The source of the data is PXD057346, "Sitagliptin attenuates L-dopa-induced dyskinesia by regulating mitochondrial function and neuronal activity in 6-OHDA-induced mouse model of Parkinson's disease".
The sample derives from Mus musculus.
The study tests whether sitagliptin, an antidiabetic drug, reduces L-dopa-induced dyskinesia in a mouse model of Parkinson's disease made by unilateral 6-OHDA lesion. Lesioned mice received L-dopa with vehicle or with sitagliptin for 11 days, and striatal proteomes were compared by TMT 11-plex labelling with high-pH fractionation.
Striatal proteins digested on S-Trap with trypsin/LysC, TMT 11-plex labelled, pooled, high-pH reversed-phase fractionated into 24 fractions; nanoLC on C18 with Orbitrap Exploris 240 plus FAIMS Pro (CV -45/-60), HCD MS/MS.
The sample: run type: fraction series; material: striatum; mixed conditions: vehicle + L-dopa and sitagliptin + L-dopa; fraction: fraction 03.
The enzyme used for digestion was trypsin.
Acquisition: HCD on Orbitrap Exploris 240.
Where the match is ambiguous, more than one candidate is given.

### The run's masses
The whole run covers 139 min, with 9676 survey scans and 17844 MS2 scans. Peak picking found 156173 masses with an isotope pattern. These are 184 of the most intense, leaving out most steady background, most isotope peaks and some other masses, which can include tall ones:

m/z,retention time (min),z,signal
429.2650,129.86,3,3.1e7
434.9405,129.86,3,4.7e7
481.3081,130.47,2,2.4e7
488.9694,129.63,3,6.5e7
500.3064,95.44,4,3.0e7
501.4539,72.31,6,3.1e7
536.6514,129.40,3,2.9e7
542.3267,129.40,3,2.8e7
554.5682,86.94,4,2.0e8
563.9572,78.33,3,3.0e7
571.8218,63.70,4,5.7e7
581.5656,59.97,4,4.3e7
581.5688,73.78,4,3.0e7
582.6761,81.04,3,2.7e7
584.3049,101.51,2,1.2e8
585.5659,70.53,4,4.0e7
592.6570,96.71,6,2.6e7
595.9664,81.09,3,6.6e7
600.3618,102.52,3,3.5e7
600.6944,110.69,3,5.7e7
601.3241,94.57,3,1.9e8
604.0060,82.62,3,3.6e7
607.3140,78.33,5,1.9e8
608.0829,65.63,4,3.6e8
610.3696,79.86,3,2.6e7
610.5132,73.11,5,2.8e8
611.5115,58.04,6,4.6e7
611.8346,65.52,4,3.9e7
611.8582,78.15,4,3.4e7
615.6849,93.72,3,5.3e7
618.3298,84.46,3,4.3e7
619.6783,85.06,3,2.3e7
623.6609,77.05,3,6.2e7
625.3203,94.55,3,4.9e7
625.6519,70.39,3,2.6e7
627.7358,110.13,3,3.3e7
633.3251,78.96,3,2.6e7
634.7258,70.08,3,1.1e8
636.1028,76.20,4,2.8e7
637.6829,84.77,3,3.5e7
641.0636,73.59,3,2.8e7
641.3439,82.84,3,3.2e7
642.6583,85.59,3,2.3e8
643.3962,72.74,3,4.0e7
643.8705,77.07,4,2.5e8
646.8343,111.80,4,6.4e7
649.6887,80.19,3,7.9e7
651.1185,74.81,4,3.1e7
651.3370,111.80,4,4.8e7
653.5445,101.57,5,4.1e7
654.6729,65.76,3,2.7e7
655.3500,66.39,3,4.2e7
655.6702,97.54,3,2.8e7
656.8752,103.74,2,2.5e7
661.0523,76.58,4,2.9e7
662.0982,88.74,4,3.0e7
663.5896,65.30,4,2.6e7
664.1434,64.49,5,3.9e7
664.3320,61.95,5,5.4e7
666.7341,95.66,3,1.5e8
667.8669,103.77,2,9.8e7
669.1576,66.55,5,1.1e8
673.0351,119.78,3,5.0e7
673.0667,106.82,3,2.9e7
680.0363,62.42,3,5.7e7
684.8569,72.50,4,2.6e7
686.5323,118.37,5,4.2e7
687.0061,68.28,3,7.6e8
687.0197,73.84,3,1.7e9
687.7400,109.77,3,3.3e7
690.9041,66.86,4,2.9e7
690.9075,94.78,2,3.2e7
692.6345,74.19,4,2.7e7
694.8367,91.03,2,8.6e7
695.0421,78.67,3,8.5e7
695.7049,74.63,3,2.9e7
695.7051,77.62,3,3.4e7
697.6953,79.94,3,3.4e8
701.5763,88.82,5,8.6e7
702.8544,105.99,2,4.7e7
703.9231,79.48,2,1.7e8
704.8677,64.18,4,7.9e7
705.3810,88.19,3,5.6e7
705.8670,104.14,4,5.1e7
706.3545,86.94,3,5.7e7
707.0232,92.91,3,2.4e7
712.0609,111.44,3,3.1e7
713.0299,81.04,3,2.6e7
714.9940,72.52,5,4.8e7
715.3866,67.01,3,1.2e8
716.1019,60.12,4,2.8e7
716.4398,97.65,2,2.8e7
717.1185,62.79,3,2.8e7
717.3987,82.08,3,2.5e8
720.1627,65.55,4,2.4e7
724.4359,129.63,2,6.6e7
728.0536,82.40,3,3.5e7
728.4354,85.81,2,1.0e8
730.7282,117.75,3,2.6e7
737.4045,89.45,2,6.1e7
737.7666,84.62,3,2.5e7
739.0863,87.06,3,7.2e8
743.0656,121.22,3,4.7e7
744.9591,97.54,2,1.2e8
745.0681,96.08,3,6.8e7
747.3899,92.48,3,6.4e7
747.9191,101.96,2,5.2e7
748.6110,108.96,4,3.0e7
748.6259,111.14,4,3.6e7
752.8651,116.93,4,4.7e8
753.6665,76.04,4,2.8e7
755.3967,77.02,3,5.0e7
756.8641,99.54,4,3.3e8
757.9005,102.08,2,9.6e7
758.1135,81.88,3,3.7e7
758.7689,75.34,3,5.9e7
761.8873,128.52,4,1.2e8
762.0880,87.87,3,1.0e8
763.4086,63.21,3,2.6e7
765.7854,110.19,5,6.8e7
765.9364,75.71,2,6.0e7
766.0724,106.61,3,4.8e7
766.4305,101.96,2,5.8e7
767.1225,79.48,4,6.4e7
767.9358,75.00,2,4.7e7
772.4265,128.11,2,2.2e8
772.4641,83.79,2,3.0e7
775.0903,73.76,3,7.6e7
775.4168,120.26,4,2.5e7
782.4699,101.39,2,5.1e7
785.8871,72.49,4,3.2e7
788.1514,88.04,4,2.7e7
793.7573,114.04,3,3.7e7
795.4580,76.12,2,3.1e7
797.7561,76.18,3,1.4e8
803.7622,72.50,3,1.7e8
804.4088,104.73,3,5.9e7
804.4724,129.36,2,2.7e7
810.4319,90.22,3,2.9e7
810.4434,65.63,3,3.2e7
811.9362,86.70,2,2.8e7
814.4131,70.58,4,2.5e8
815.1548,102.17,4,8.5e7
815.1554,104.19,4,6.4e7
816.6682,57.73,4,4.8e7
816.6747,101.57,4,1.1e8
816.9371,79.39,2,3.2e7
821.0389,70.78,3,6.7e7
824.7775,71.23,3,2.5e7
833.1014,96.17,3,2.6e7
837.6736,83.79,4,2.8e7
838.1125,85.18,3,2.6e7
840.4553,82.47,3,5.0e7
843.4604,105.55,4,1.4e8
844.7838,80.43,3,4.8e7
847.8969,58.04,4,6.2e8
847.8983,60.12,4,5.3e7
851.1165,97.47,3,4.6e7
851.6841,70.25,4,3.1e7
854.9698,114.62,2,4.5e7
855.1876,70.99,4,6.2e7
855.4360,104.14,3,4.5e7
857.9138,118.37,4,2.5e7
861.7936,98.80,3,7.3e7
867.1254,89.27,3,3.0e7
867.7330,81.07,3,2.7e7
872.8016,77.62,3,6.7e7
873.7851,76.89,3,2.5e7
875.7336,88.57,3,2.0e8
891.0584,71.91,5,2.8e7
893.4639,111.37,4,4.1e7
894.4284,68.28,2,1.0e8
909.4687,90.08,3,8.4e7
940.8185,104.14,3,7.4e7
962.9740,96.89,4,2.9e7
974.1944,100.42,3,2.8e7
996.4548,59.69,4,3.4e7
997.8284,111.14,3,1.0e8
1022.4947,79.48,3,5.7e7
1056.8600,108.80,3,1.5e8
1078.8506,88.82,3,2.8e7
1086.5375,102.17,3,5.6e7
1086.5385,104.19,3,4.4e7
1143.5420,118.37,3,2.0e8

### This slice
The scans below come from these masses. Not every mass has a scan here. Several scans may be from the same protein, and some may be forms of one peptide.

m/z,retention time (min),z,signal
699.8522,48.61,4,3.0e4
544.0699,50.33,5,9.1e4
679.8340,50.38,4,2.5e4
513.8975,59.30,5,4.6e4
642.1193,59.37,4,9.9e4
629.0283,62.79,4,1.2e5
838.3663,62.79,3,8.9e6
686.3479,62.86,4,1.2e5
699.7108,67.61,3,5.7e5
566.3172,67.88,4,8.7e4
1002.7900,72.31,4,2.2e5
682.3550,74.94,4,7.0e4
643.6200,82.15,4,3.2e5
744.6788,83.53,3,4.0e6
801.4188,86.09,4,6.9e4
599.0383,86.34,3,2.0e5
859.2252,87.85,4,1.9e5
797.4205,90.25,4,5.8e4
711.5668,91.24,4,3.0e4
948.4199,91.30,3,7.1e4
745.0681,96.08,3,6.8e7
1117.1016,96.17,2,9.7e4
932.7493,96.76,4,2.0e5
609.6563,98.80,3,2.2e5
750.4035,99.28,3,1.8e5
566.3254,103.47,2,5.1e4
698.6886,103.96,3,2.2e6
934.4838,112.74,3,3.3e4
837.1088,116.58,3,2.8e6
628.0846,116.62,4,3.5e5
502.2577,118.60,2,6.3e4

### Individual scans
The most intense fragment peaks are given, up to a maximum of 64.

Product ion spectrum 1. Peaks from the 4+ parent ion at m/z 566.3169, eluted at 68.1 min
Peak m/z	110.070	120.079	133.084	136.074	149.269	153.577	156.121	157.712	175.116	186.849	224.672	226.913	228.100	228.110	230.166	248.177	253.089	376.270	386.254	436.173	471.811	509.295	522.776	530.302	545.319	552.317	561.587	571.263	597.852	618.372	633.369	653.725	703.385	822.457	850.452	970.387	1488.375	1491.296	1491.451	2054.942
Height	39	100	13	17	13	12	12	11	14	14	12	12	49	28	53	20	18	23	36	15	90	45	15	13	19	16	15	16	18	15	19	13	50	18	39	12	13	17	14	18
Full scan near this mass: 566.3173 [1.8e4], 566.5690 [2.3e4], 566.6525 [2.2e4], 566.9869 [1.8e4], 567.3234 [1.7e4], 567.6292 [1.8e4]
Call: (tmt)-VGPYGFFAHDPVK(tmt)LTR
Conf.: very likely, 90%
Ions assigned: 175.12 (y1); 471.81 (y6++); 597.85 (y8++); 633.37 (y9++); 386.25 (b2); 703.39 (b5); 850.45 (b6); 822.46 (a6); 253.09 (int(HD)); 110.07 (Imm-H); 120.08 (Imm-F); 136.07 (Imm-Y); 230.17 (tag ion)

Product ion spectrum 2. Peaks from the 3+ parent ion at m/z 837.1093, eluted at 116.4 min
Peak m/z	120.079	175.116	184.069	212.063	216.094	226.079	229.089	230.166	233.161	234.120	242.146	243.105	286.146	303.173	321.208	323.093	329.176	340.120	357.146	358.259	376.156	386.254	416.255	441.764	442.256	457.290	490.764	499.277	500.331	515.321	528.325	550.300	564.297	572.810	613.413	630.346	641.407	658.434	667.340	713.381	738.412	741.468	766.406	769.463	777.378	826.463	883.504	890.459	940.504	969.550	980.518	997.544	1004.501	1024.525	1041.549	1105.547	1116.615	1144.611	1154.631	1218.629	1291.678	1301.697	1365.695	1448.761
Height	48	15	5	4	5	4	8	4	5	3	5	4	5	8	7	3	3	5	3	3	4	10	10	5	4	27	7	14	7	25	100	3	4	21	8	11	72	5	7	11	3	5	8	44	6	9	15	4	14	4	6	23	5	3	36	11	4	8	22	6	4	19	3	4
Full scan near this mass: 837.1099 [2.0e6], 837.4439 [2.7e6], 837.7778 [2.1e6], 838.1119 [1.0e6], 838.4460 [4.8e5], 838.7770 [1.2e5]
Call: (tmt)-GVAALQNNFFITNLM(ox)DVLQR
Conf.: near certain, 99%
Ions assigned: 175.12 (y1); 303.17 (y2); 416.26 (y3); 515.32 (y4); 630.35 (y5); 777.38 (y6); 890.46 (y7); 1004.50 (y8); 1105.55 (y9); 1218.63 (y10); 1365.70 (y11); 386.25 (b2); 457.29 (b3); 528.33 (b4); 641.41 (b5); 769.46 (b6); 883.50 (b7); 997.54 (b8); 1144.61 (b9); 1291.68 (b10); 286.15 (y2-NH3); 713.38 (y6-CH4SO); 826.46 (y7-CH4SO); 940.50 (y8-CH4SO); 1041.55 (y9-CH4SO); 1154.63 (y10-CH4SO); 1301.70 (y11-CH4SO); 1448.76 (y12-CH4SO); 980.52 (b8-NH3); 358.26 (a2); 500.33 (a4); 613.41 (a5); 741.47 (a6); 969.55 (a8); 1116.62 (a9); 216.09 (int(TN)); 229.09 (int(NN)); 242.15 (int(LQ)); 243.11 (int(QN)); 329.18 (int(ITN)); 357.15 (int(QNN)); 376.16 (int(NNF)); 442.26 (int(ITNL)); 120.08 (Imm-F); 230.17 (tag ion)

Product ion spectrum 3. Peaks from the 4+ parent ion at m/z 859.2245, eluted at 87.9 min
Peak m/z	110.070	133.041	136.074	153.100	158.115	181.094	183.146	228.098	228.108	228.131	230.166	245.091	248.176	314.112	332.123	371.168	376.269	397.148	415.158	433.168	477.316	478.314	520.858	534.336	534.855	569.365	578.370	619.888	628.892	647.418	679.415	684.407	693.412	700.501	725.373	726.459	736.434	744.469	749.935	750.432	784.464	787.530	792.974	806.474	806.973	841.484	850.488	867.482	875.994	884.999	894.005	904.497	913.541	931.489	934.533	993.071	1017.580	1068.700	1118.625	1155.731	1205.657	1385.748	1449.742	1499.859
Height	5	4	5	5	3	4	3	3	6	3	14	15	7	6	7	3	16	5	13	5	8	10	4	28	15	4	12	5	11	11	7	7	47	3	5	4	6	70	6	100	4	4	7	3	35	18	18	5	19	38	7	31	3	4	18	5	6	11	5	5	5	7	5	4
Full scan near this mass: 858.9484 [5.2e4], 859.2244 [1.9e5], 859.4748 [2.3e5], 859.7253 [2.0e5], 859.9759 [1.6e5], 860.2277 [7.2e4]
Call: (tmt)-IK(tmt)SPAISTENISSVVPM(ox)STLC(cam)PLGTK(tmt)
Conf.: near certain, 99%
Ions assigned: 376.27 (y1); 477.32 (y2); 534.34 (y3); 647.42 (y4); 744.47 (y5); 904.50 (y6); 1017.58 (y7); 1118.63 (y8); 1205.66 (y9); 1449.74 (y11); 725.37 (y11++); 700.50 (b2); 787.53 (b3); 478.31 (b5++); 1068.70 (b6); 534.86 (b6++); 1155.73 (b7); 578.37 (b7++); 628.89 (b8++); 693.41 (b9++); 1499.86 (b10); 750.43 (b10++); 806.97 (b11++); 850.49 (b12++); 894.01 (b13++); 993.07 (b15++); 726.46 (y5-H2O); 1385.75 (y11-CH4SO); 569.37 (b7-H2O++); 619.89 (b8-H2O++); 684.41 (b9-H2O++); 841.48 (b12-H2O++); 885.00 (b13-H2O++); 934.53 (b14-H2O++); 228.13 (int(NI)); 245.09 (int(PM(ox))); 314.11 (int(PM(ox)S-H2O)); 332.12 (int(PM(ox)S)); 371.17 (int(LC(cam)P)); 433.17 (int(PM(ox)ST)); 133.04 (Imm-C(cam)); 230.17 (tag ion)

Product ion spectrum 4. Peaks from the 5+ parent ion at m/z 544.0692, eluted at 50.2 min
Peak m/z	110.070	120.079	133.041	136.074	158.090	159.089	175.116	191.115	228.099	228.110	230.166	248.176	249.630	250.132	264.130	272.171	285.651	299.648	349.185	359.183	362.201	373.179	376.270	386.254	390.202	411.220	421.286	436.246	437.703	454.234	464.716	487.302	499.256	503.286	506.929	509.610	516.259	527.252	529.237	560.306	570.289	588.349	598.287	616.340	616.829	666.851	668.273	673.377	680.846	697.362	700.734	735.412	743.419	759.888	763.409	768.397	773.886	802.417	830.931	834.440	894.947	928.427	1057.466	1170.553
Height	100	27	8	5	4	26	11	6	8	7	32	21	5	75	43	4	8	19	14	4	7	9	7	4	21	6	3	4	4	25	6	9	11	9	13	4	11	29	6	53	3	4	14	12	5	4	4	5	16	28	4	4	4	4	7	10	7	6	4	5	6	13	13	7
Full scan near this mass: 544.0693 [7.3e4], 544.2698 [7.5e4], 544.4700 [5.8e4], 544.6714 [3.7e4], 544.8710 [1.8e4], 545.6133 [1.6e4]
Call: (tmt)-C(cam)HAFEK(tmt)EWIEC(cam)AHGIGGTR
Conf.: near certain, 99%
Ions assigned: 175.12 (y1); 503.29 (y5); 560.31 (y6); 697.36 (y7); 349.19 (y7++); 768.40 (y8); 928.43 (y9); 464.72 (y9++); 1057.47 (y10); 529.24 (y10++); 1170.55 (y11); 527.25 (b2); 264.13 (b2++); 598.29 (b3); 299.65 (b3++); 373.18 (b4++); 437.70 (b5++); 411.22 (b6+++); 680.85 (b7++); 454.23 (b7+++); 773.89 (b8++); 516.26 (b8+++); 894.95 (b10++); 158.09 (y1-NH3); 362.20 (a1); 499.26 (a2); 570.29 (a3); 487.30 (int(EK(tmt))); 616.34 (int(EK(tmt)E)); 673.38 (int(K(tmt)EW)); 763.41 (int(FEK(tmt)E)); 802.42 (int(EK(tmt)EW)); 110.07 (Imm-H); 120.08 (Imm-F); 133.04 (Imm-C(cam)); 159.09 (Imm-W); 230.17 (tag ion)

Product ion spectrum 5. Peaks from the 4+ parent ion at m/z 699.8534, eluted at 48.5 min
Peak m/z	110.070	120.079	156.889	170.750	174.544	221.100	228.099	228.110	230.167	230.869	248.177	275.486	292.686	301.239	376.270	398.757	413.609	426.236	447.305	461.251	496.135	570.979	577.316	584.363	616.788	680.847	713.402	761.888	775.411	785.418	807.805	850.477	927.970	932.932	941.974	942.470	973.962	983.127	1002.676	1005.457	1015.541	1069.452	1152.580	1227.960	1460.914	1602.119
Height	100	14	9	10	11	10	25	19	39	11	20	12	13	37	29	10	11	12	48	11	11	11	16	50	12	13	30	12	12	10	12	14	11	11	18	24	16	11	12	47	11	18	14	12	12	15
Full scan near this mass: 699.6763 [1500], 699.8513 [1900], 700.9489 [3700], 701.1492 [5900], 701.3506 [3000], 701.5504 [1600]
Call: (tmt)-VM(ox)TFDDDIRVPFGHAHEHAK(tmt)
Conf.: very likely, 90%
Ions assigned: 376.27 (y1); 447.31 (y2); 584.36 (y3); 292.69 (y3++); 713.40 (y4); 850.48 (y5); 461.25 (y6++); 577.32 (b3); 1069.45 (b7); 973.96 (b15++); 775.41 (b5-CH4SO); 1005.46 (b7-CH4SO); 301.24 (a1); 110.07 (Imm-H); 120.08 (Imm-F); 230.17 (tag ion)

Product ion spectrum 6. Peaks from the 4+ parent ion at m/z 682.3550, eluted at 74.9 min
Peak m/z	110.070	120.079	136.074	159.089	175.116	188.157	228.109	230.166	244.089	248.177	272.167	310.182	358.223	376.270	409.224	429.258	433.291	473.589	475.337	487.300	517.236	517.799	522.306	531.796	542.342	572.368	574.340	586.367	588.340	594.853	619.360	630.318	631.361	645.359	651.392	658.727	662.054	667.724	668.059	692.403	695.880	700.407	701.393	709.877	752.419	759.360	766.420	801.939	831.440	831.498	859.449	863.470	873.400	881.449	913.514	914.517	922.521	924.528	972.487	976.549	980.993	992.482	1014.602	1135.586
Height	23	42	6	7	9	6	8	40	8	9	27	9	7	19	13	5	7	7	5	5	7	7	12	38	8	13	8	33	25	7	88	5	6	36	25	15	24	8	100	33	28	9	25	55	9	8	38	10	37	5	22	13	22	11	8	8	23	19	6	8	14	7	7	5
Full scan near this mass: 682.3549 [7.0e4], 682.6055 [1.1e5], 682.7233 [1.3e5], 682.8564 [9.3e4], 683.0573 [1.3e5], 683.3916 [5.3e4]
Call: (tmt)-QMSEK(tmt)LNELADQDFPLHPR
Conf.: near certain, 99%
Ions assigned: 175.12 (y1); 272.17 (y2); 409.22 (y3); 522.31 (y4); 619.36 (y5); 310.18 (y5++); 881.45 (y7); 358.22 (b1); 531.80 (b5++); 588.34 (b6++); 645.36 (b7++); 709.88 (b8++); 766.42 (b9++); 801.94 (b10++); 859.45 (b11++); 980.99 (b13++); 992.48 (y8-NH3); 972.49 (b13-NH3++); 244.09 (int(NE)); 487.30 (int(EK(tmt))); 110.07 (Imm-H); 120.08 (Imm-F); 230.17 (tag ion)

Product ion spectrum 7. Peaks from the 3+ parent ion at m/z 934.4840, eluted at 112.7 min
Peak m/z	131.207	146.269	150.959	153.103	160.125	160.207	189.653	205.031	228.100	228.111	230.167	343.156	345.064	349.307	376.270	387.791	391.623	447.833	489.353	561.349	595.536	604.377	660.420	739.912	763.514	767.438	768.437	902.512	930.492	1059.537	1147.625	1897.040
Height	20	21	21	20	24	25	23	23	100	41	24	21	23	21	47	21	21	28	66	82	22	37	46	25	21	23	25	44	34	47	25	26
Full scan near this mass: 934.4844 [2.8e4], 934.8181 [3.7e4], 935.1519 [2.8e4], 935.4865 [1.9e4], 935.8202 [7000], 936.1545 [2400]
Call: (tmt)-IFAVGGQN(deam)GLGGLDNVEYYDIK(tmt)
Conf.: likely, 75%
Other possibilities: (tmt)-IFAVGGQNGLGGLDN(deam)VEYYDIK(tmt) (long shot, 15%); another sequence or form (long shot, 10%)
Ions assigned (top candidate): 376.27 (y1); 489.35 (y2); 604.38 (y3); 767.44 (y4); 930.49 (y5); 1059.54 (y6); 561.35 (b3); 660.42 (b4); 902.51 (b7); 343.16 (int(LDN)); 230.17 (tag ion)

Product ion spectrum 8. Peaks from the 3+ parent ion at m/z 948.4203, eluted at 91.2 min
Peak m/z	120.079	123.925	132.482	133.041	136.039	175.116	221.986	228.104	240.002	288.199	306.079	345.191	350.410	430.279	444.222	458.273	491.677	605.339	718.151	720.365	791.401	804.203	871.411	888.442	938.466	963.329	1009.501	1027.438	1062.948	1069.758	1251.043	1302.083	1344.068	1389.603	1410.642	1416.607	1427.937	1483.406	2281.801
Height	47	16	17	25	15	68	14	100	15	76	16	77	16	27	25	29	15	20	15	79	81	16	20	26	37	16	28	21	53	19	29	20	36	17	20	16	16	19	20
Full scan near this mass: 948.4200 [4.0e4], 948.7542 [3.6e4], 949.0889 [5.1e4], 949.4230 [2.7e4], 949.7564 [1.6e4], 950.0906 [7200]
Call: (tmt)-DLFDAFAC(cam)SC(cam)GPAWEGPRC(cam)EIR
Conf.: near certain, 99%
Ions assigned: 175.12 (y1); 288.20 (y2); 444.22 (y7++); 345.19 (b1); 458.27 (b2); 605.34 (b3); 720.37 (b4); 791.40 (b5); 938.47 (b6); 1009.50 (b7); 1410.64 (y12-NH3); 430.28 (a2); 120.08 (Imm-F); 133.04 (Imm-C(cam))

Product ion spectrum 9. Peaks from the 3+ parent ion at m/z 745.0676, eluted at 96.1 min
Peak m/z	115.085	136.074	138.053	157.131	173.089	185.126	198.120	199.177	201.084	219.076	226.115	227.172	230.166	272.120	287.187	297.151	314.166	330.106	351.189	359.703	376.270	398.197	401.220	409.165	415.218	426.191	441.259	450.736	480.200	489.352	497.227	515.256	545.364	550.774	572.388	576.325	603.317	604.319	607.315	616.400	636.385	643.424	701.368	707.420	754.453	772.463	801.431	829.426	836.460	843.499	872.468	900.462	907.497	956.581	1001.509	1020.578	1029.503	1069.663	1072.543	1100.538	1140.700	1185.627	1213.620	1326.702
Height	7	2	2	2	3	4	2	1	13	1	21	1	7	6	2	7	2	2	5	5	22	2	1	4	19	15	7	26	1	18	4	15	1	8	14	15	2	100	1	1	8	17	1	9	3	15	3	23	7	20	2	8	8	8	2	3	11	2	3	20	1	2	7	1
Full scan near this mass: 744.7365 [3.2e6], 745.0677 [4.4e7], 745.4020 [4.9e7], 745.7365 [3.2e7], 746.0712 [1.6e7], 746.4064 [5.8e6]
Call: (tmt)-GPGYPQAEALLAEAM(ox)LK(tmt)
Conf.: near certain, 99%
Ions assigned: 376.27 (y1); 489.35 (y2); 636.39 (y3); 707.42 (y4); 836.46 (y5); 907.50 (y6); 1020.58 (y7); 287.19 (b1); 441.26 (b3); 604.32 (b4); 701.37 (b5); 829.43 (b6); 900.46 (b7); 1029.50 (b8); 1100.54 (b9); 1213.62 (b10); 1326.70 (b11); 572.39 (y3-CH4SO); 643.42 (y4-CH4SO); 772.46 (y5-CH4SO); 843.50 (y6-CH4SO); 956.58 (y7-CH4SO); 1069.66 (y8-CH4SO); 1140.70 (y9-CH4SO); 576.33 (a4); 801.43 (a6); 872.47 (a7); 1001.51 (a8); 1072.54 (a9); 1185.63 (a10); 157.13 (int(AL-CO)); 173.09 (int(AE-CO)); 185.13 (int(AL)); 198.12 (int(PQ-CO)); 199.18 (int(LL-CO)); 201.08 (int(AE)); 219.08 (int(AM(ox))); 226.12 (int(PQ)); 227.17 (int(LL)); 272.12 (int(AEA)); 297.15 (int(PQA)); 314.17 (int(EAL)); 426.19 (int(PQAE)); 497.23 (int(PQAEA)); 136.07 (Imm-Y); 230.17 (tag ion)

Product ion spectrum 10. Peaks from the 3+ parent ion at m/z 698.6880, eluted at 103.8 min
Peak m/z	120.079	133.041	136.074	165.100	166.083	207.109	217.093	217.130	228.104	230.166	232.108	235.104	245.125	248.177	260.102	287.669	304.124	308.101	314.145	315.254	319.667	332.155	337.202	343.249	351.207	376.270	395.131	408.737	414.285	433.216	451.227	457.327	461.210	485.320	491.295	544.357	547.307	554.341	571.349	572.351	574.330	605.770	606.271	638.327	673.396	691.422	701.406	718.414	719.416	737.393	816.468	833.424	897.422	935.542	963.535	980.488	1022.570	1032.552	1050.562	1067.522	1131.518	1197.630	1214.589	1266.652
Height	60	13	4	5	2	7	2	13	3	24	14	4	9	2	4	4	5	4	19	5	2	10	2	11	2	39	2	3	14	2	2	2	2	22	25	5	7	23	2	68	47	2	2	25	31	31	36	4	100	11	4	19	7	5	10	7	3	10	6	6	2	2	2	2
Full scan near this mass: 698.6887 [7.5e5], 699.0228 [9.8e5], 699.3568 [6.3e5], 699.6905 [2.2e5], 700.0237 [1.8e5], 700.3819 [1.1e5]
Call: (tmt)-IAASFPFSFC(cam)VM(ox)DK(tmt)
Conf.: near certain, 99%
Ions assigned: 376.27 (y1); 491.30 (y2); 638.33 (y3); 319.67 (y3++); 737.39 (y4); 897.42 (y5); 1131.52 (y7); 343.25 (b1); 414.29 (b2); 485.32 (b3); 572.35 (b4); 719.42 (b5); 816.47 (b6); 963.54 (b7); 1050.56 (b8); 1197.63 (b9); 574.33 (y3-CH4SO); 287.67 (y3-CH4SO++); 673.40 (y4-CH4SO); 833.42 (y5-CH4SO); 980.49 (y6-CH4SO); 1067.52 (y7-CH4SO); 1214.59 (y8-CH4SO); 554.34 (b4-H2O); 701.41 (b5-H2O); 1032.55 (b8-H2O); 315.25 (a1); 457.33 (a3); 544.36 (a4); 691.42 (a5); 935.54 (a7); 1022.57 (a8); 207.11 (int(SF-CO)); 217.09 (int(SF-H2O)); 217.13 (int(FP-CO)); 232.11 (int(C(cam)V-CO)); 235.10 (int(SF)); 245.13 (int(FP)); 260.10 (int(C(cam)V)); 308.10 (int(FC(cam))); 314.15 (int(SFP-H2O)); 332.16 (int(SFP)); 395.13 (int(SFC(cam))); 120.08 (Imm-F); 133.04 (Imm-C(cam)); 230.17 (tag ion)

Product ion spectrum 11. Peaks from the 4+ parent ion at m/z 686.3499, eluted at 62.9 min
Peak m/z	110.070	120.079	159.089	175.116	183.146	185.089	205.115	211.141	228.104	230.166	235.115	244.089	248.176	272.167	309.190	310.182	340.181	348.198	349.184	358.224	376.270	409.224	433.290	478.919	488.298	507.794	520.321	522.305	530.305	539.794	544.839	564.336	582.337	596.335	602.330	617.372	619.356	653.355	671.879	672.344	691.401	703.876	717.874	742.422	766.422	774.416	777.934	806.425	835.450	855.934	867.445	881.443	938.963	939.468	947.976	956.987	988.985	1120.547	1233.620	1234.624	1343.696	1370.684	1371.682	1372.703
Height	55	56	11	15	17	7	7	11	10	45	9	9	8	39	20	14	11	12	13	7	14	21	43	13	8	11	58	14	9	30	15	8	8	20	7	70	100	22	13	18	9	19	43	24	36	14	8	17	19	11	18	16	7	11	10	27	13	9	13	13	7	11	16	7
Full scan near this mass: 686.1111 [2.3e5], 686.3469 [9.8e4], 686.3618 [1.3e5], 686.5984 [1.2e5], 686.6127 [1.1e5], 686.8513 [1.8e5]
Compared with scan 6, this peptide measures about 15.98 Da heavier. The peaks in common include scan 6's b1, y1, y2, y3, y4, y5, y5++ and y7. Shifted by that mass, divided by the ion's charge: that scan's b5++ to 539.79, b6++ to 596.34, b7++ to 653.36, b8++ to 717.87, b9++ to 774.42.
Call: (tmt)-QM(ox)SEK(tmt)LNELADQDFPLHPR
Conf.: near certain, 99%
Ions assigned: 175.12 (y1); 272.17 (y2); 409.22 (y3); 205.12 (y3++); 522.31 (y4); 619.36 (y5); 310.18 (y5++); 766.42 (y6); 881.44 (y7); 358.22 (b1); 539.79 (b5++); 596.34 (b6++); 653.36 (b7++); 717.87 (b8++); 774.42 (b9++); 867.45 (b11++); 988.99 (b13++); 602.33 (y5-NH3); 183.15 (int(PL-CO)); 211.14 (int(PL)); 235.12 (int(HP)); 244.09 (int(NE)); 348.20 (int(PLH)); 110.07 (Imm-H); 120.08 (Imm-F); 230.17 (tag ion)

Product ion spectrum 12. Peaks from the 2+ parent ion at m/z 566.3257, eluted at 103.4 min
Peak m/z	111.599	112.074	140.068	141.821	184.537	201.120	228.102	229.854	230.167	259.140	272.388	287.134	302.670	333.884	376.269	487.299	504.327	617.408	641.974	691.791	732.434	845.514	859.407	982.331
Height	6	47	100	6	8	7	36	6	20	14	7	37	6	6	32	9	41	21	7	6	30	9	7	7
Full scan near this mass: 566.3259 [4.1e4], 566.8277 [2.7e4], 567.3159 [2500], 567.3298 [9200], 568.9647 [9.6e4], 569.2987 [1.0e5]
Call: (ac)-PFLDIQK(tmt)
Conf.: near certain, 99%
Ions assigned: 376.27 (y1); 504.33 (y2); 617.41 (y3); 732.43 (y4); 845.51 (y5); 140.07 (b1); 287.13 (b2); 487.30 (y2-NH3); 112.07 (a1); 259.14 (a2); 230.17 (tag ion)

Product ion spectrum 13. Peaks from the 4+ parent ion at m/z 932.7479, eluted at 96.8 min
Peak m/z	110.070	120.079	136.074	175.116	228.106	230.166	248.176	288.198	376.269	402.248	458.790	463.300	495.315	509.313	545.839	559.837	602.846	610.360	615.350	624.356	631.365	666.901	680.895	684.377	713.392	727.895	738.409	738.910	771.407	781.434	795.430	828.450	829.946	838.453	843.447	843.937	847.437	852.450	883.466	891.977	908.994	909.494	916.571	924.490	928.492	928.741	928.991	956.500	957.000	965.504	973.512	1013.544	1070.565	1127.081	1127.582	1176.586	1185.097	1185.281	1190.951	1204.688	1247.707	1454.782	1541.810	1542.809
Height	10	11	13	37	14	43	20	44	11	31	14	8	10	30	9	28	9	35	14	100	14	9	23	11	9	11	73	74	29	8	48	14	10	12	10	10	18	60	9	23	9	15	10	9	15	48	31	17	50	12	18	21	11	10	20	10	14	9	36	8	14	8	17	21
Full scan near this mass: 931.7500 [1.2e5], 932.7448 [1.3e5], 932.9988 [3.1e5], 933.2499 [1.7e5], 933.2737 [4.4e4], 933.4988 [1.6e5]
Call: (tmt)-SK(tmt)ELTTEIDNNIEQISSYK(tmt)SEITELR
Conf.: near certain, 99%
Ions assigned: 175.12 (y1); 288.20 (y2); 631.37 (y5); 847.44 (y7); 1204.69 (y8); 602.85 (y8++); 684.38 (y9++); 1454.78 (y10); 727.90 (y10++); 1541.81 (y11); 771.41 (y11++); 891.98 (y13++); 956.50 (y14++); 1127.08 (y17++); 402.25 (b3++); 916.57 (b4); 458.79 (b4++); 509.31 (b5++); 559.84 (b6++); 1247.71 (b7); 624.36 (b7++); 680.90 (b8++); 738.41 (b9++); 795.43 (b10++); 852.45 (b11++); 908.99 (b12++); 973.51 (b13++); 1185.28 (b25+++); 883.47 (y13-NH3++); 615.35 (b7-H2O++); 843.45 (b11-H2O++); 843.94 (b11-NH3++); 928.49 (prec-NH3++++); 136.07 (Imm-Y); 230.17 (tag ion); 738.91 (b9++ isotope); 909.49 (b12++ isotope); 928.74 (prec-NH3++++ isotope); 928.99 (prec-NH3++++ 2nd isotope); 1127.58 (y17++ isotope); 1542.81 (y11 isotope)

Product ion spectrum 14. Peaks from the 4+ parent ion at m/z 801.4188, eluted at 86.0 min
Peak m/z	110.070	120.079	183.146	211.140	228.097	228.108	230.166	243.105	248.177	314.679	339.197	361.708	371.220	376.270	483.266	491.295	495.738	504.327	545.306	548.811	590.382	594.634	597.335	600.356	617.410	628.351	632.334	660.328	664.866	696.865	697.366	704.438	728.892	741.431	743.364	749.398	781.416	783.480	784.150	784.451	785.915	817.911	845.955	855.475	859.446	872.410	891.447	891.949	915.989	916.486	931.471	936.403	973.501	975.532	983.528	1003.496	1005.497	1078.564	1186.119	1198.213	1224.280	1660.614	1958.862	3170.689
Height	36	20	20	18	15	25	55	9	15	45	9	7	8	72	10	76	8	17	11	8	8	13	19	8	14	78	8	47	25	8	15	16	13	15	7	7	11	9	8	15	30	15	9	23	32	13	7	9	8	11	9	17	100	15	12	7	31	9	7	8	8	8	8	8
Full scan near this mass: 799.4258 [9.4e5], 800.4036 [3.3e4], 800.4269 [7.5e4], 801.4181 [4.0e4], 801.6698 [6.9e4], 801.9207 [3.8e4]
Call: (tmt)-DSLDM(ox)EVK(tmt)QNFIDPLQNLHDK(tmt)
Conf.: near certain, 99%
Ions assigned: 376.27 (y1); 491.30 (y2); 628.35 (y3); 314.68 (y3++); 741.43 (y4); 371.22 (y4++); 855.48 (y5); 983.53 (y6); 548.81 (y7++); 597.34 (y8++); 545.31 (b3); 660.33 (b4); 936.40 (b6); 696.87 (b8++); 817.91 (b10++); 891.45 (b11++); 1005.50 (b13++); 483.27 (y6-H2O++); 743.36 (b5-CH4SO); 872.41 (b6-CH4SO); 632.33 (a4); 183.15 (int(PL-CO)); 211.14 (int(PL)); 243.11 (int(QN)); 339.20 (int(PLQ)); 600.36 (int(K(tmt)QN)); 110.07 (Imm-H); 120.08 (Imm-F); 230.17 (tag ion); 891.95 (b11++ isotope)

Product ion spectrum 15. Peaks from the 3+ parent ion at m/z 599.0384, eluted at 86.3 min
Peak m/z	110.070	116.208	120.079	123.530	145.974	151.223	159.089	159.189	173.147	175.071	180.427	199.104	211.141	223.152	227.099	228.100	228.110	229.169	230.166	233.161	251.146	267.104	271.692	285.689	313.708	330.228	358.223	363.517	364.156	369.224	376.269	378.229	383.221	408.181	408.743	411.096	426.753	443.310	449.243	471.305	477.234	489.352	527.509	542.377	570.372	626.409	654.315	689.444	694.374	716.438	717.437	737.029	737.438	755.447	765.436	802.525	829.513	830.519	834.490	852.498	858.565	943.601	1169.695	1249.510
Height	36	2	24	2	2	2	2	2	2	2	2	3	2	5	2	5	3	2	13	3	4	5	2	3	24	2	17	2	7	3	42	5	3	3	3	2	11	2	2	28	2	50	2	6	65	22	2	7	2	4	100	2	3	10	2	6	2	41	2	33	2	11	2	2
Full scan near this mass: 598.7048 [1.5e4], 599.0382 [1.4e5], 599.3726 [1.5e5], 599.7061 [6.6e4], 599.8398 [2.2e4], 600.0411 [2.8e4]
Call: (tmt)-QLVFLLPEHLK(tmt)
Conf.: near certain, 99%
Ions assigned: 376.27 (y1); 489.35 (y2); 626.41 (y3); 313.71 (y3++); 755.45 (y4); 378.23 (y4++); 852.50 (y5); 426.75 (y5++); 358.22 (b1); 471.31 (b2); 570.37 (b3); 717.44 (b4); 830.52 (b5); 943.60 (b6); 1169.70 (b8); 737.44 (y4-H2O); 369.22 (y4-H2O++); 834.49 (y5-H2O); 330.23 (a1); 443.31 (a2); 542.38 (a3); 689.44 (a4); 802.53 (a5); 199.10 (int(PE-CO)); 211.14 (int(LP)); 223.15 (int(HL-CO)); 227.10 (int(PE)); 251.15 (int(HL)); 267.10 (int(EH)); 364.16 (int(PEH)); 477.23 (int(LPEH)); 110.07 (Imm-H); 120.08 (Imm-F); 230.17 (tag ion)

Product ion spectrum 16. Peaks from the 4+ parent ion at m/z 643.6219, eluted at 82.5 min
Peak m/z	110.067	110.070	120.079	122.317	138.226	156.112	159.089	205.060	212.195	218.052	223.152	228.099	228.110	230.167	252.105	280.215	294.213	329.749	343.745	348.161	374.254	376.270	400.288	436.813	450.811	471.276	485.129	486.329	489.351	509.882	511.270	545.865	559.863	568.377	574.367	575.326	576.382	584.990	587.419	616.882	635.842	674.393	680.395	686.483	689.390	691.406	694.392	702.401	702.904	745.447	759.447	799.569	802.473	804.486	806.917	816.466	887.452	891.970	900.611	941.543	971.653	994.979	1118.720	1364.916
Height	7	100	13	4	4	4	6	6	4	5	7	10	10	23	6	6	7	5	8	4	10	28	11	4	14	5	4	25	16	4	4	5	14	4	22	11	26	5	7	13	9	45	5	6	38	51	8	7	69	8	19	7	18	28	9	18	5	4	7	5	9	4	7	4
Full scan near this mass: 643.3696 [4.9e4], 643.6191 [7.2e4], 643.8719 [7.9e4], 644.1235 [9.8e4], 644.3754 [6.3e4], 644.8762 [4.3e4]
Call: no peptide assigned

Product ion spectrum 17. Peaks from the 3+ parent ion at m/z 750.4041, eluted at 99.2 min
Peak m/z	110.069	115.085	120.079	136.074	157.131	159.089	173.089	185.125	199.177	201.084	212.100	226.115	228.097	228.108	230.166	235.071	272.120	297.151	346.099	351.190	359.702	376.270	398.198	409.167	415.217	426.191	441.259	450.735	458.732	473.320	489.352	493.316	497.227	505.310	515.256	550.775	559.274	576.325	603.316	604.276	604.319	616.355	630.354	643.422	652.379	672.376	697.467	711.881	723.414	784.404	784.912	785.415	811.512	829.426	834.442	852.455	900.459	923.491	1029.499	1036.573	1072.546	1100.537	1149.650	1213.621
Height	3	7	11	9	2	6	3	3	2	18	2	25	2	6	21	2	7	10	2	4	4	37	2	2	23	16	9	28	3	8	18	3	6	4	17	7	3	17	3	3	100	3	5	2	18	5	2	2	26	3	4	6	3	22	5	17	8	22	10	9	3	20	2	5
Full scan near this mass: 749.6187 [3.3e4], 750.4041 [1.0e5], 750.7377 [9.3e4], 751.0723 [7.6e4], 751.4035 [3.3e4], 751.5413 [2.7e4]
Compared with scan 9, the neutral mass is about 16.01 Da heavier. The peaks in common include that scan's b4, b6, b7, b8, b9, b10, y1 and y2. Shifted by that mass: that scan's y3 to 652.38, y4 to 723.41, y5 to 852.46, y6 to 923.49, y7 to 1036.57.
Call: (tmt)-GPGYPQAEALLAEAM(diox)LK(tmt)
Conf.: very likely, 90%
Ions assigned: 376.27 (y1); 489.35 (y2); 652.38 (y3); 723.41 (y4); 852.46 (y5); 923.49 (y6); 1036.57 (y7); 1149.65 (y8); 441.26 (b3); 604.32 (b4); 829.43 (b6); 900.46 (b7); 1029.50 (b8); 1100.54 (b9); 1213.62 (b10); 834.44 (y5-H2O); 576.33 (a4); 1072.55 (a9); 157.13 (int(AL-CO)); 173.09 (int(AE-CO)); 185.13 (int(AL)); 201.08 (int(AE)); 226.12 (int(PQ)); 235.07 (int(AM(diox))); 272.12 (int(AEA)); 297.15 (int(PQA)); 426.19 (int(PQAE)); 497.23 (int(PQAEA)); 136.07 (Imm-Y); 230.17 (tag ion)

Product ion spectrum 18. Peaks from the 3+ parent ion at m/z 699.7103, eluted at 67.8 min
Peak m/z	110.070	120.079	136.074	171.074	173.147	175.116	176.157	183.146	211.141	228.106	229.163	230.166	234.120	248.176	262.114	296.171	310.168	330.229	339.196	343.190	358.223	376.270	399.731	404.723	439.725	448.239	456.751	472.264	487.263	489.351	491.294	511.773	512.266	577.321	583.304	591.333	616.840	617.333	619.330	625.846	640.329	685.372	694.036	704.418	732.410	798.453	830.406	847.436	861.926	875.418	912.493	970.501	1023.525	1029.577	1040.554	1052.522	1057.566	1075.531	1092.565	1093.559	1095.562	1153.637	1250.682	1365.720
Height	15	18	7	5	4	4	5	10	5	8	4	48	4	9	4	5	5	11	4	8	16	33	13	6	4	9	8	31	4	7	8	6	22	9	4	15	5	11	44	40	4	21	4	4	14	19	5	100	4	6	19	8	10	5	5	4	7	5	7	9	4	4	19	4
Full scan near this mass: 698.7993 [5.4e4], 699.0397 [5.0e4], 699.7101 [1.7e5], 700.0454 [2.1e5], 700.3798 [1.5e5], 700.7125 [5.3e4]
Call: (tmt)-QNFIDPLQNLH(cam)DK(tmt)
Conf.: very likely, 90%
Ions assigned: 376.27 (y1); 491.29 (y2); 685.37 (y3); 343.19 (y3++); 798.45 (y4); 399.73 (y4++); 912.49 (y5); 456.75 (y5++); 1040.55 (y6); 1153.64 (y7); 577.32 (y7++); 1250.68 (y8); 625.85 (y8++); 1365.72 (y9); 358.22 (b1); 472.26 (b2); 619.33 (b3); 732.41 (b4); 847.44 (b5); 1057.57 (b7); 448.24 (y5-NH3++); 1023.53 (y6-NH3); 511.77 (y6-H2O++); 512.27 (y6-NH3++); 616.84 (y8-H2O++); 617.33 (y8-NH3++); 830.41 (b5-NH3); 330.23 (a1); 591.33 (a3); 704.42 (a4); 1029.58 (a7); 694.04 (prec-NH3+++); 183.15 (int(PL-CO)); 211.14 (int(PL)); 234.12 (int(NF-CO)); 262.11 (int(NF)); 339.20 (int(PLQ)); 110.07 (Imm-H); 120.08 (Imm-F); 230.17 (tag ion)

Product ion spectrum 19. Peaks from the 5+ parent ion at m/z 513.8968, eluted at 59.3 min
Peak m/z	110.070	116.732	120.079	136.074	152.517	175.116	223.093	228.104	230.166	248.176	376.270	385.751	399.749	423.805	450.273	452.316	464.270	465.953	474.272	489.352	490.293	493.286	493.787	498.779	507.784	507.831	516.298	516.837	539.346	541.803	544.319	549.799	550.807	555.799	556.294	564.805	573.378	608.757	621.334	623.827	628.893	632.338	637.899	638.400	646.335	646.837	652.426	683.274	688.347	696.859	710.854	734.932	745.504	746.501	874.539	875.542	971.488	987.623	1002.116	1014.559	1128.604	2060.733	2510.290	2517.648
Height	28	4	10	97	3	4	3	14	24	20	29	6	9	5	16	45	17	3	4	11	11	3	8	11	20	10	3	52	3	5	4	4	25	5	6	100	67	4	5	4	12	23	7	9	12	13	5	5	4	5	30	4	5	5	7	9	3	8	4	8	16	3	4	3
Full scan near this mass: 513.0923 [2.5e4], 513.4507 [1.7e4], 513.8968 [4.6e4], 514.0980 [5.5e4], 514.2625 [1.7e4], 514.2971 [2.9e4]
Call: (tmt)-VRALEESNYELEGK(tmt)IK(tmt)
Conf.: near certain, 99%
Ions assigned: 376.27 (y1); 489.35 (y2); 423.81 (y3++); 452.32 (y4++); 516.84 (y5++); 573.38 (y6++); 637.90 (y7++); 399.75 (b5++); 464.27 (b6++); 1014.56 (b7); 507.78 (b7++); 1128.60 (b8); 564.81 (b8++); 646.34 (b9++); 710.85 (b10++); 507.83 (y5-H2O++); 628.89 (y7-H2O++); 539.35 (b3-NH3); 652.43 (b4-NH3); 498.78 (b7-H2O++); 555.80 (b8-H2O++); 556.29 (b8-NH3++); 544.32 (int(EGK(tmt))); 136.07 (Imm-Y); 230.17 (tag ion); 638.40 (y7++ isotope); 646.84 (b9++ isotope)

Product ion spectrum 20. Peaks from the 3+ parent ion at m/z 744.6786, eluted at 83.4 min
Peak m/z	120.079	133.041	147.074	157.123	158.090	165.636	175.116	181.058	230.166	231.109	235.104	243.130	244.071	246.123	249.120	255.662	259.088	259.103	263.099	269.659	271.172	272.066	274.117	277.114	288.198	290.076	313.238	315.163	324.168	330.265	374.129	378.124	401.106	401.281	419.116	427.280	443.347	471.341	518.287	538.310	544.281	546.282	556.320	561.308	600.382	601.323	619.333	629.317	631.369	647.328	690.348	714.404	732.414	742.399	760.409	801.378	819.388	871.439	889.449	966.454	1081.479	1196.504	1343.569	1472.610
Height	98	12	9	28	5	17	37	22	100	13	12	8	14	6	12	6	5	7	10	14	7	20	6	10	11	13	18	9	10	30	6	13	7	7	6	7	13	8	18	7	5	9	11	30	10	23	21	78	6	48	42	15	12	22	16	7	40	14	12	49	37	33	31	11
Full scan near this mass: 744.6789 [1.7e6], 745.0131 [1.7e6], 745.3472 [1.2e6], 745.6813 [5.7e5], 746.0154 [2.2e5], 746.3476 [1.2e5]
Call: EC(cam)K(tmt)IEFDDFEEC(cam)LLR
Conf.: near certain, 99%
Ions assigned: 175.12 (y1); 288.20 (y2); 401.28 (y3); 561.31 (y4); 690.35 (y5); 819.39 (y6); 966.45 (y7); 1081.48 (y8); 1196.50 (y9); 1343.57 (y10); 1472.61 (y11); 290.08 (b2); 647.33 (b3); 324.17 (b3++); 760.41 (b4); 889.45 (b5); 158.09 (y1-NH3); 271.17 (y2-NH3); 544.28 (y4-NH3); 801.38 (y6-H2O); 272.07 (b2-H2O); 629.32 (b3-H2O); 315.16 (b3-H2O++); 742.40 (b4-H2O); 871.44 (b5-H2O); 619.33 (a3); 732.41 (a4); 235.10 (int(FD-CO)); 243.13 (int(IE)); 246.12 (int(C(cam)L-CO)); 249.12 (int(EF-CO)); 259.09 (int(EE)); 259.10 (int(EF-H2O)); 263.10 (int(FD)); 274.12 (int(C(cam)L)); 277.11 (int(EF)); 378.12 (int(FDD)); 401.11 (int(EEC(cam)-H2O)); 419.12 (int(EEC(cam))); 443.35 (int(K(tmt)I-CO)); 471.34 (int(K(tmt)I)); 518.29 (int(C(cam)K(tmt))); 600.38 (int(K(tmt)IE)); 631.37 (int(C(cam)K(tmt)I)); 120.08 (Imm-F); 133.04 (Imm-C(cam)); 230.17 (tag ion)

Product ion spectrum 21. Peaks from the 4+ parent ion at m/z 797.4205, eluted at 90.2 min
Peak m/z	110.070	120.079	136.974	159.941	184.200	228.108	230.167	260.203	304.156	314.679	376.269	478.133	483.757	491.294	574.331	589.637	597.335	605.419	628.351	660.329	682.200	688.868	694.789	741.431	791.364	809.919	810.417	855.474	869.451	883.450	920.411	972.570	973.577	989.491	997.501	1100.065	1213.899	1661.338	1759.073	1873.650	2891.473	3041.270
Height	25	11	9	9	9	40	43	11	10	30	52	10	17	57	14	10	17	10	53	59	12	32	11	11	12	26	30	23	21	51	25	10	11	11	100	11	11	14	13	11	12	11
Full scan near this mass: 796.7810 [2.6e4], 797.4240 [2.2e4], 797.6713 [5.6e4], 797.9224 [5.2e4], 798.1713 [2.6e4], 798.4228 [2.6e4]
Against scan 14, the neutral mass is about 15.99 Da lighter. Recurring here: that scan's b4, y1, y2, y3, y3++, y4, y5 and y8++. Moved by the same mass, divided by the ion's charge: scan 14's b6 to 920.41, b8++ to 688.87, b10++ to 809.92, b11++ to 883.45, b13++ to 997.50.
Call: (tmt)-DSLDMEVK(tmt)QNFIDPLQNLHDK(tmt)
Conf.: near certain, 99%
Ions assigned: 376.27 (y1); 491.29 (y2); 628.35 (y3); 314.68 (y3++); 741.43 (y4); 855.47 (y5); 597.34 (y8++); 660.33 (b4); 791.36 (b5); 920.41 (b6); 688.87 (b8++); 809.92 (b10++); 883.45 (b11++); 997.50 (b13++); 483.76 (y6-NH3++); 110.07 (Imm-H); 120.08 (Imm-F); 230.17 (tag ion); 810.42 (b10++ isotope)

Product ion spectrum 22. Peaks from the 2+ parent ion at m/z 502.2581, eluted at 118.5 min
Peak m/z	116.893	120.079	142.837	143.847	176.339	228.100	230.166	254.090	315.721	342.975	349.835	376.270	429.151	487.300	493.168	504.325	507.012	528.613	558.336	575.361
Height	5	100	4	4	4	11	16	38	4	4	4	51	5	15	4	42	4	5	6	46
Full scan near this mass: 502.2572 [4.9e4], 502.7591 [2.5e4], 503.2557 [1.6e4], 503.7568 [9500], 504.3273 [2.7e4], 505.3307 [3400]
Call: unassigned

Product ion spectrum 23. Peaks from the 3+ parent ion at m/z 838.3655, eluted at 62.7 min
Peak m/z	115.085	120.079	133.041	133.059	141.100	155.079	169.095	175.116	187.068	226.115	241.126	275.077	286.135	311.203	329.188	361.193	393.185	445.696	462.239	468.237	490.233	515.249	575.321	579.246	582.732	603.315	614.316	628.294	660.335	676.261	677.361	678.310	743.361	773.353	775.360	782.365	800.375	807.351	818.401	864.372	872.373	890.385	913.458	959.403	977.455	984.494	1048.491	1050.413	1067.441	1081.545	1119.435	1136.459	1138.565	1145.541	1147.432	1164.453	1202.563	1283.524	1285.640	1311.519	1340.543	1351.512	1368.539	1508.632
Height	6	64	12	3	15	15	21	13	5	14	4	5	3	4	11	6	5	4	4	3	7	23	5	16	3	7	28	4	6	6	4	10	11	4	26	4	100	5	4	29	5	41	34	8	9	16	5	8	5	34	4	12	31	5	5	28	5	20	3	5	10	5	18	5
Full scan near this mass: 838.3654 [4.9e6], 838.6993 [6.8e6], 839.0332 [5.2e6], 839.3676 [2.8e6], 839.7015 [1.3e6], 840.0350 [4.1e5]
Call: FGRELGDDC(cam)NFGPALGEVGEAM(ox)R
Conf.: near certain, 99%
Ions assigned: 175.12 (y1); 393.19 (y3); 579.25 (y5); 678.31 (y6); 807.35 (y7); 864.37 (y8); 977.46 (y9); 1048.49 (y10); 1145.54 (y11); 1202.56 (y12); 361.19 (b3); 490.23 (b4); 603.32 (b5); 660.34 (b6); 775.36 (b7); 890.39 (b8); 445.70 (b8++); 1050.41 (b9); 1164.45 (b10); 582.73 (b10++); 1311.52 (b11); 1368.54 (b12); 329.19 (y3-CH4SO); 515.25 (y5-CH4SO); 614.32 (y6-CH4SO); 800.38 (y8-CH4SO); 913.46 (y9-CH4SO); 984.49 (y10-CH4SO); 1081.55 (y11-CH4SO); 1138.57 (y12-CH4SO); 1285.64 (y13-CH4SO); 872.37 (b8-H2O); 1147.43 (b10-NH3); 1351.51 (b12-NH3); 676.26 (b12-NH3++); 959.40 (b18-NH3++); 462.24 (a4); 575.32 (a5); 1136.46 (a10); 1283.52 (a11); 1340.54 (a12); 141.10 (int(PA-CO)); 155.08 (int(GP)); 169.10 (int(PA)); 187.07 (int(GE)); 226.12 (int(GPA)); 275.08 (int(C(cam)N)); 286.14 (int(LGD)); 468.24 (int(PALGE)); 120.08 (Imm-F); 133.04 (Imm-C(cam))

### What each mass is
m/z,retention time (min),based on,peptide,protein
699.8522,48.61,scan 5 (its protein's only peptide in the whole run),(tmt)-VM(ox)TFDDDIRVPFGHAHEHAK(tmt),Armc6 (rests on one peptide)
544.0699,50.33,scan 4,(tmt)-C(cam)HAFEK(tmt)EWIEC(cam)AHGIGGTR,Ndufs5
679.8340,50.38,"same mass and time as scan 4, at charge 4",(tmt)-C(cam)HAFEK(tmt)EWIEC(cam)AHGIGGTR,Ndufs5
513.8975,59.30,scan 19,(tmt)-VRALEESNYELEGK(tmt)IK(tmt),"KRT10 of Homo sapiens (or a close relative), a contaminant"
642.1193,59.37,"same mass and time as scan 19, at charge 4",(tmt)-VRALEESNYELEGK(tmt)IK(tmt),"KRT10 of Homo sapiens (or a close relative), a contaminant"
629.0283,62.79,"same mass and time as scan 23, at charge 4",FGRELGDDC(cam)NFGPALGEVGEAM(ox)R,Sh3gl2
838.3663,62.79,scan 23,FGRELGDDC(cam)NFGPALGEVGEAM(ox)R,Sh3gl2
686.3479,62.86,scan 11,(tmt)-QM(ox)SEK(tmt)LNELADQDFPLHPR,Trim2
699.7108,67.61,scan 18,(tmt)-QNFIDPLQNLH(cam)DK(tmt),Sh3gl2
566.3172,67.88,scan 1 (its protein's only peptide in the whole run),(tmt)-VGPYGFFAHDPVK(tmt)LTR,Kcnq3 (rests on one peptide)
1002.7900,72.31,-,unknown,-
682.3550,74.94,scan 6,(tmt)-QMSEK(tmt)LNELADQDFPLHPR,Trim2
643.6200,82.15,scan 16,unknown,-
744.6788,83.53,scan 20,EC(cam)K(tmt)IEFDDFEEC(cam)LLR,Ndufs5
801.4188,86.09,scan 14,(tmt)-DSLDM(ox)EVK(tmt)QNFIDPLQNLHDK(tmt),Sh3gl2
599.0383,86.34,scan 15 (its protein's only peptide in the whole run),(tmt)-QLVFLLPEHLK(tmt),Rnaseh2b (rests on one peptide)
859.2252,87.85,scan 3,(tmt)-IK(tmt)SPAISTENISSVVPM(ox)STLC(cam)PLGTK(tmt),Rasgrp1
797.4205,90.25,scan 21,(tmt)-DSLDMEVK(tmt)QNFIDPLQNLHDK(tmt),Sh3gl2
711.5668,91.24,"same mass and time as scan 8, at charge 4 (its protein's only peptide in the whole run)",(tmt)-DLFDAFAC(cam)SC(cam)GPAWEGPRC(cam)EIR,Crb2 (rests on one peptide)
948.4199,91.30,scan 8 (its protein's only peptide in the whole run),(tmt)-DLFDAFAC(cam)SC(cam)GPAWEGPRC(cam)EIR,Crb2 (rests on one peptide)
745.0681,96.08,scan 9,(tmt)-GPGYPQAEALLAEAM(ox)LK(tmt),Sh3gl2
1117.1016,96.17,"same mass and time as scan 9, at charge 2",(tmt)-GPGYPQAEALLAEAM(ox)LK(tmt),Sh3gl2
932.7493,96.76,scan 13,(tmt)-SK(tmt)ELTTEIDNNIEQISSYK(tmt)SEITELR,"KRT10 of Homo sapiens (or a close relative), a contaminant"
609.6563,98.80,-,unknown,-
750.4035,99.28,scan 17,(tmt)-GPGYPQAEALLAEAM(diox)LK(tmt),Sh3gl2
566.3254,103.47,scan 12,(ac)-PFLDIQK(tmt),Ndufs5
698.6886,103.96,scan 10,(tmt)-IAASFPFSFC(cam)VM(ox)DK(tmt),Rasgrp1
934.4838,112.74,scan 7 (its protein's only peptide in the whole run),(tmt)-IFAVGGQN(deam)GLGGLDNVEYYDIK(tmt) (uncertain),Klhl7 (rests on one peptide)
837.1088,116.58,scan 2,(tmt)-GVAALQNNFFITNLM(ox)DVLQR,Trim2
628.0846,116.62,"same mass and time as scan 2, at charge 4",(tmt)-GVAALQNNFFITNLM(ox)DVLQR,Trim2
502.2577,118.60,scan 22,unknown,-

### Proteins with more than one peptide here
- Scans 2, 6 and 11: 2 peptides of Tripartite motif-containing protein 2 (Trim2, Q9ESN6). These scans cover residues 73-92 and 276-294 of its 744 residues.
- Scans 3 and 10: 2 peptides of RAS guanyl-releasing protein 1 (Rasgrp1, Q9Z1S3). These scans cover residues 498-511 and 595-620 of its 795 residues.
- Scans 4, 12 and 20: 3 peptides of NADH dehydrogenase [ubiquinone] iron-sulfur protein 5 (Ndufs5, Q99LY9). These scans cover residues 2-8, 33-51 and 55-69 of its 106 residues.
- Scans 9, 14, 17, 18, 21 and 23: 4 peptides of Endophilin-A1 (Sh3gl2, Q62420). These scans cover residues 83-122 and 129-149 of its 352 residues.
- Scans 13 and 19: 2 peptides of Keratin, type I cytoskeletal 10 (KRT10, P13645, Homo sapiens), a common contaminant. These scans cover residues 164-179 and 344-369 of its 584 residues.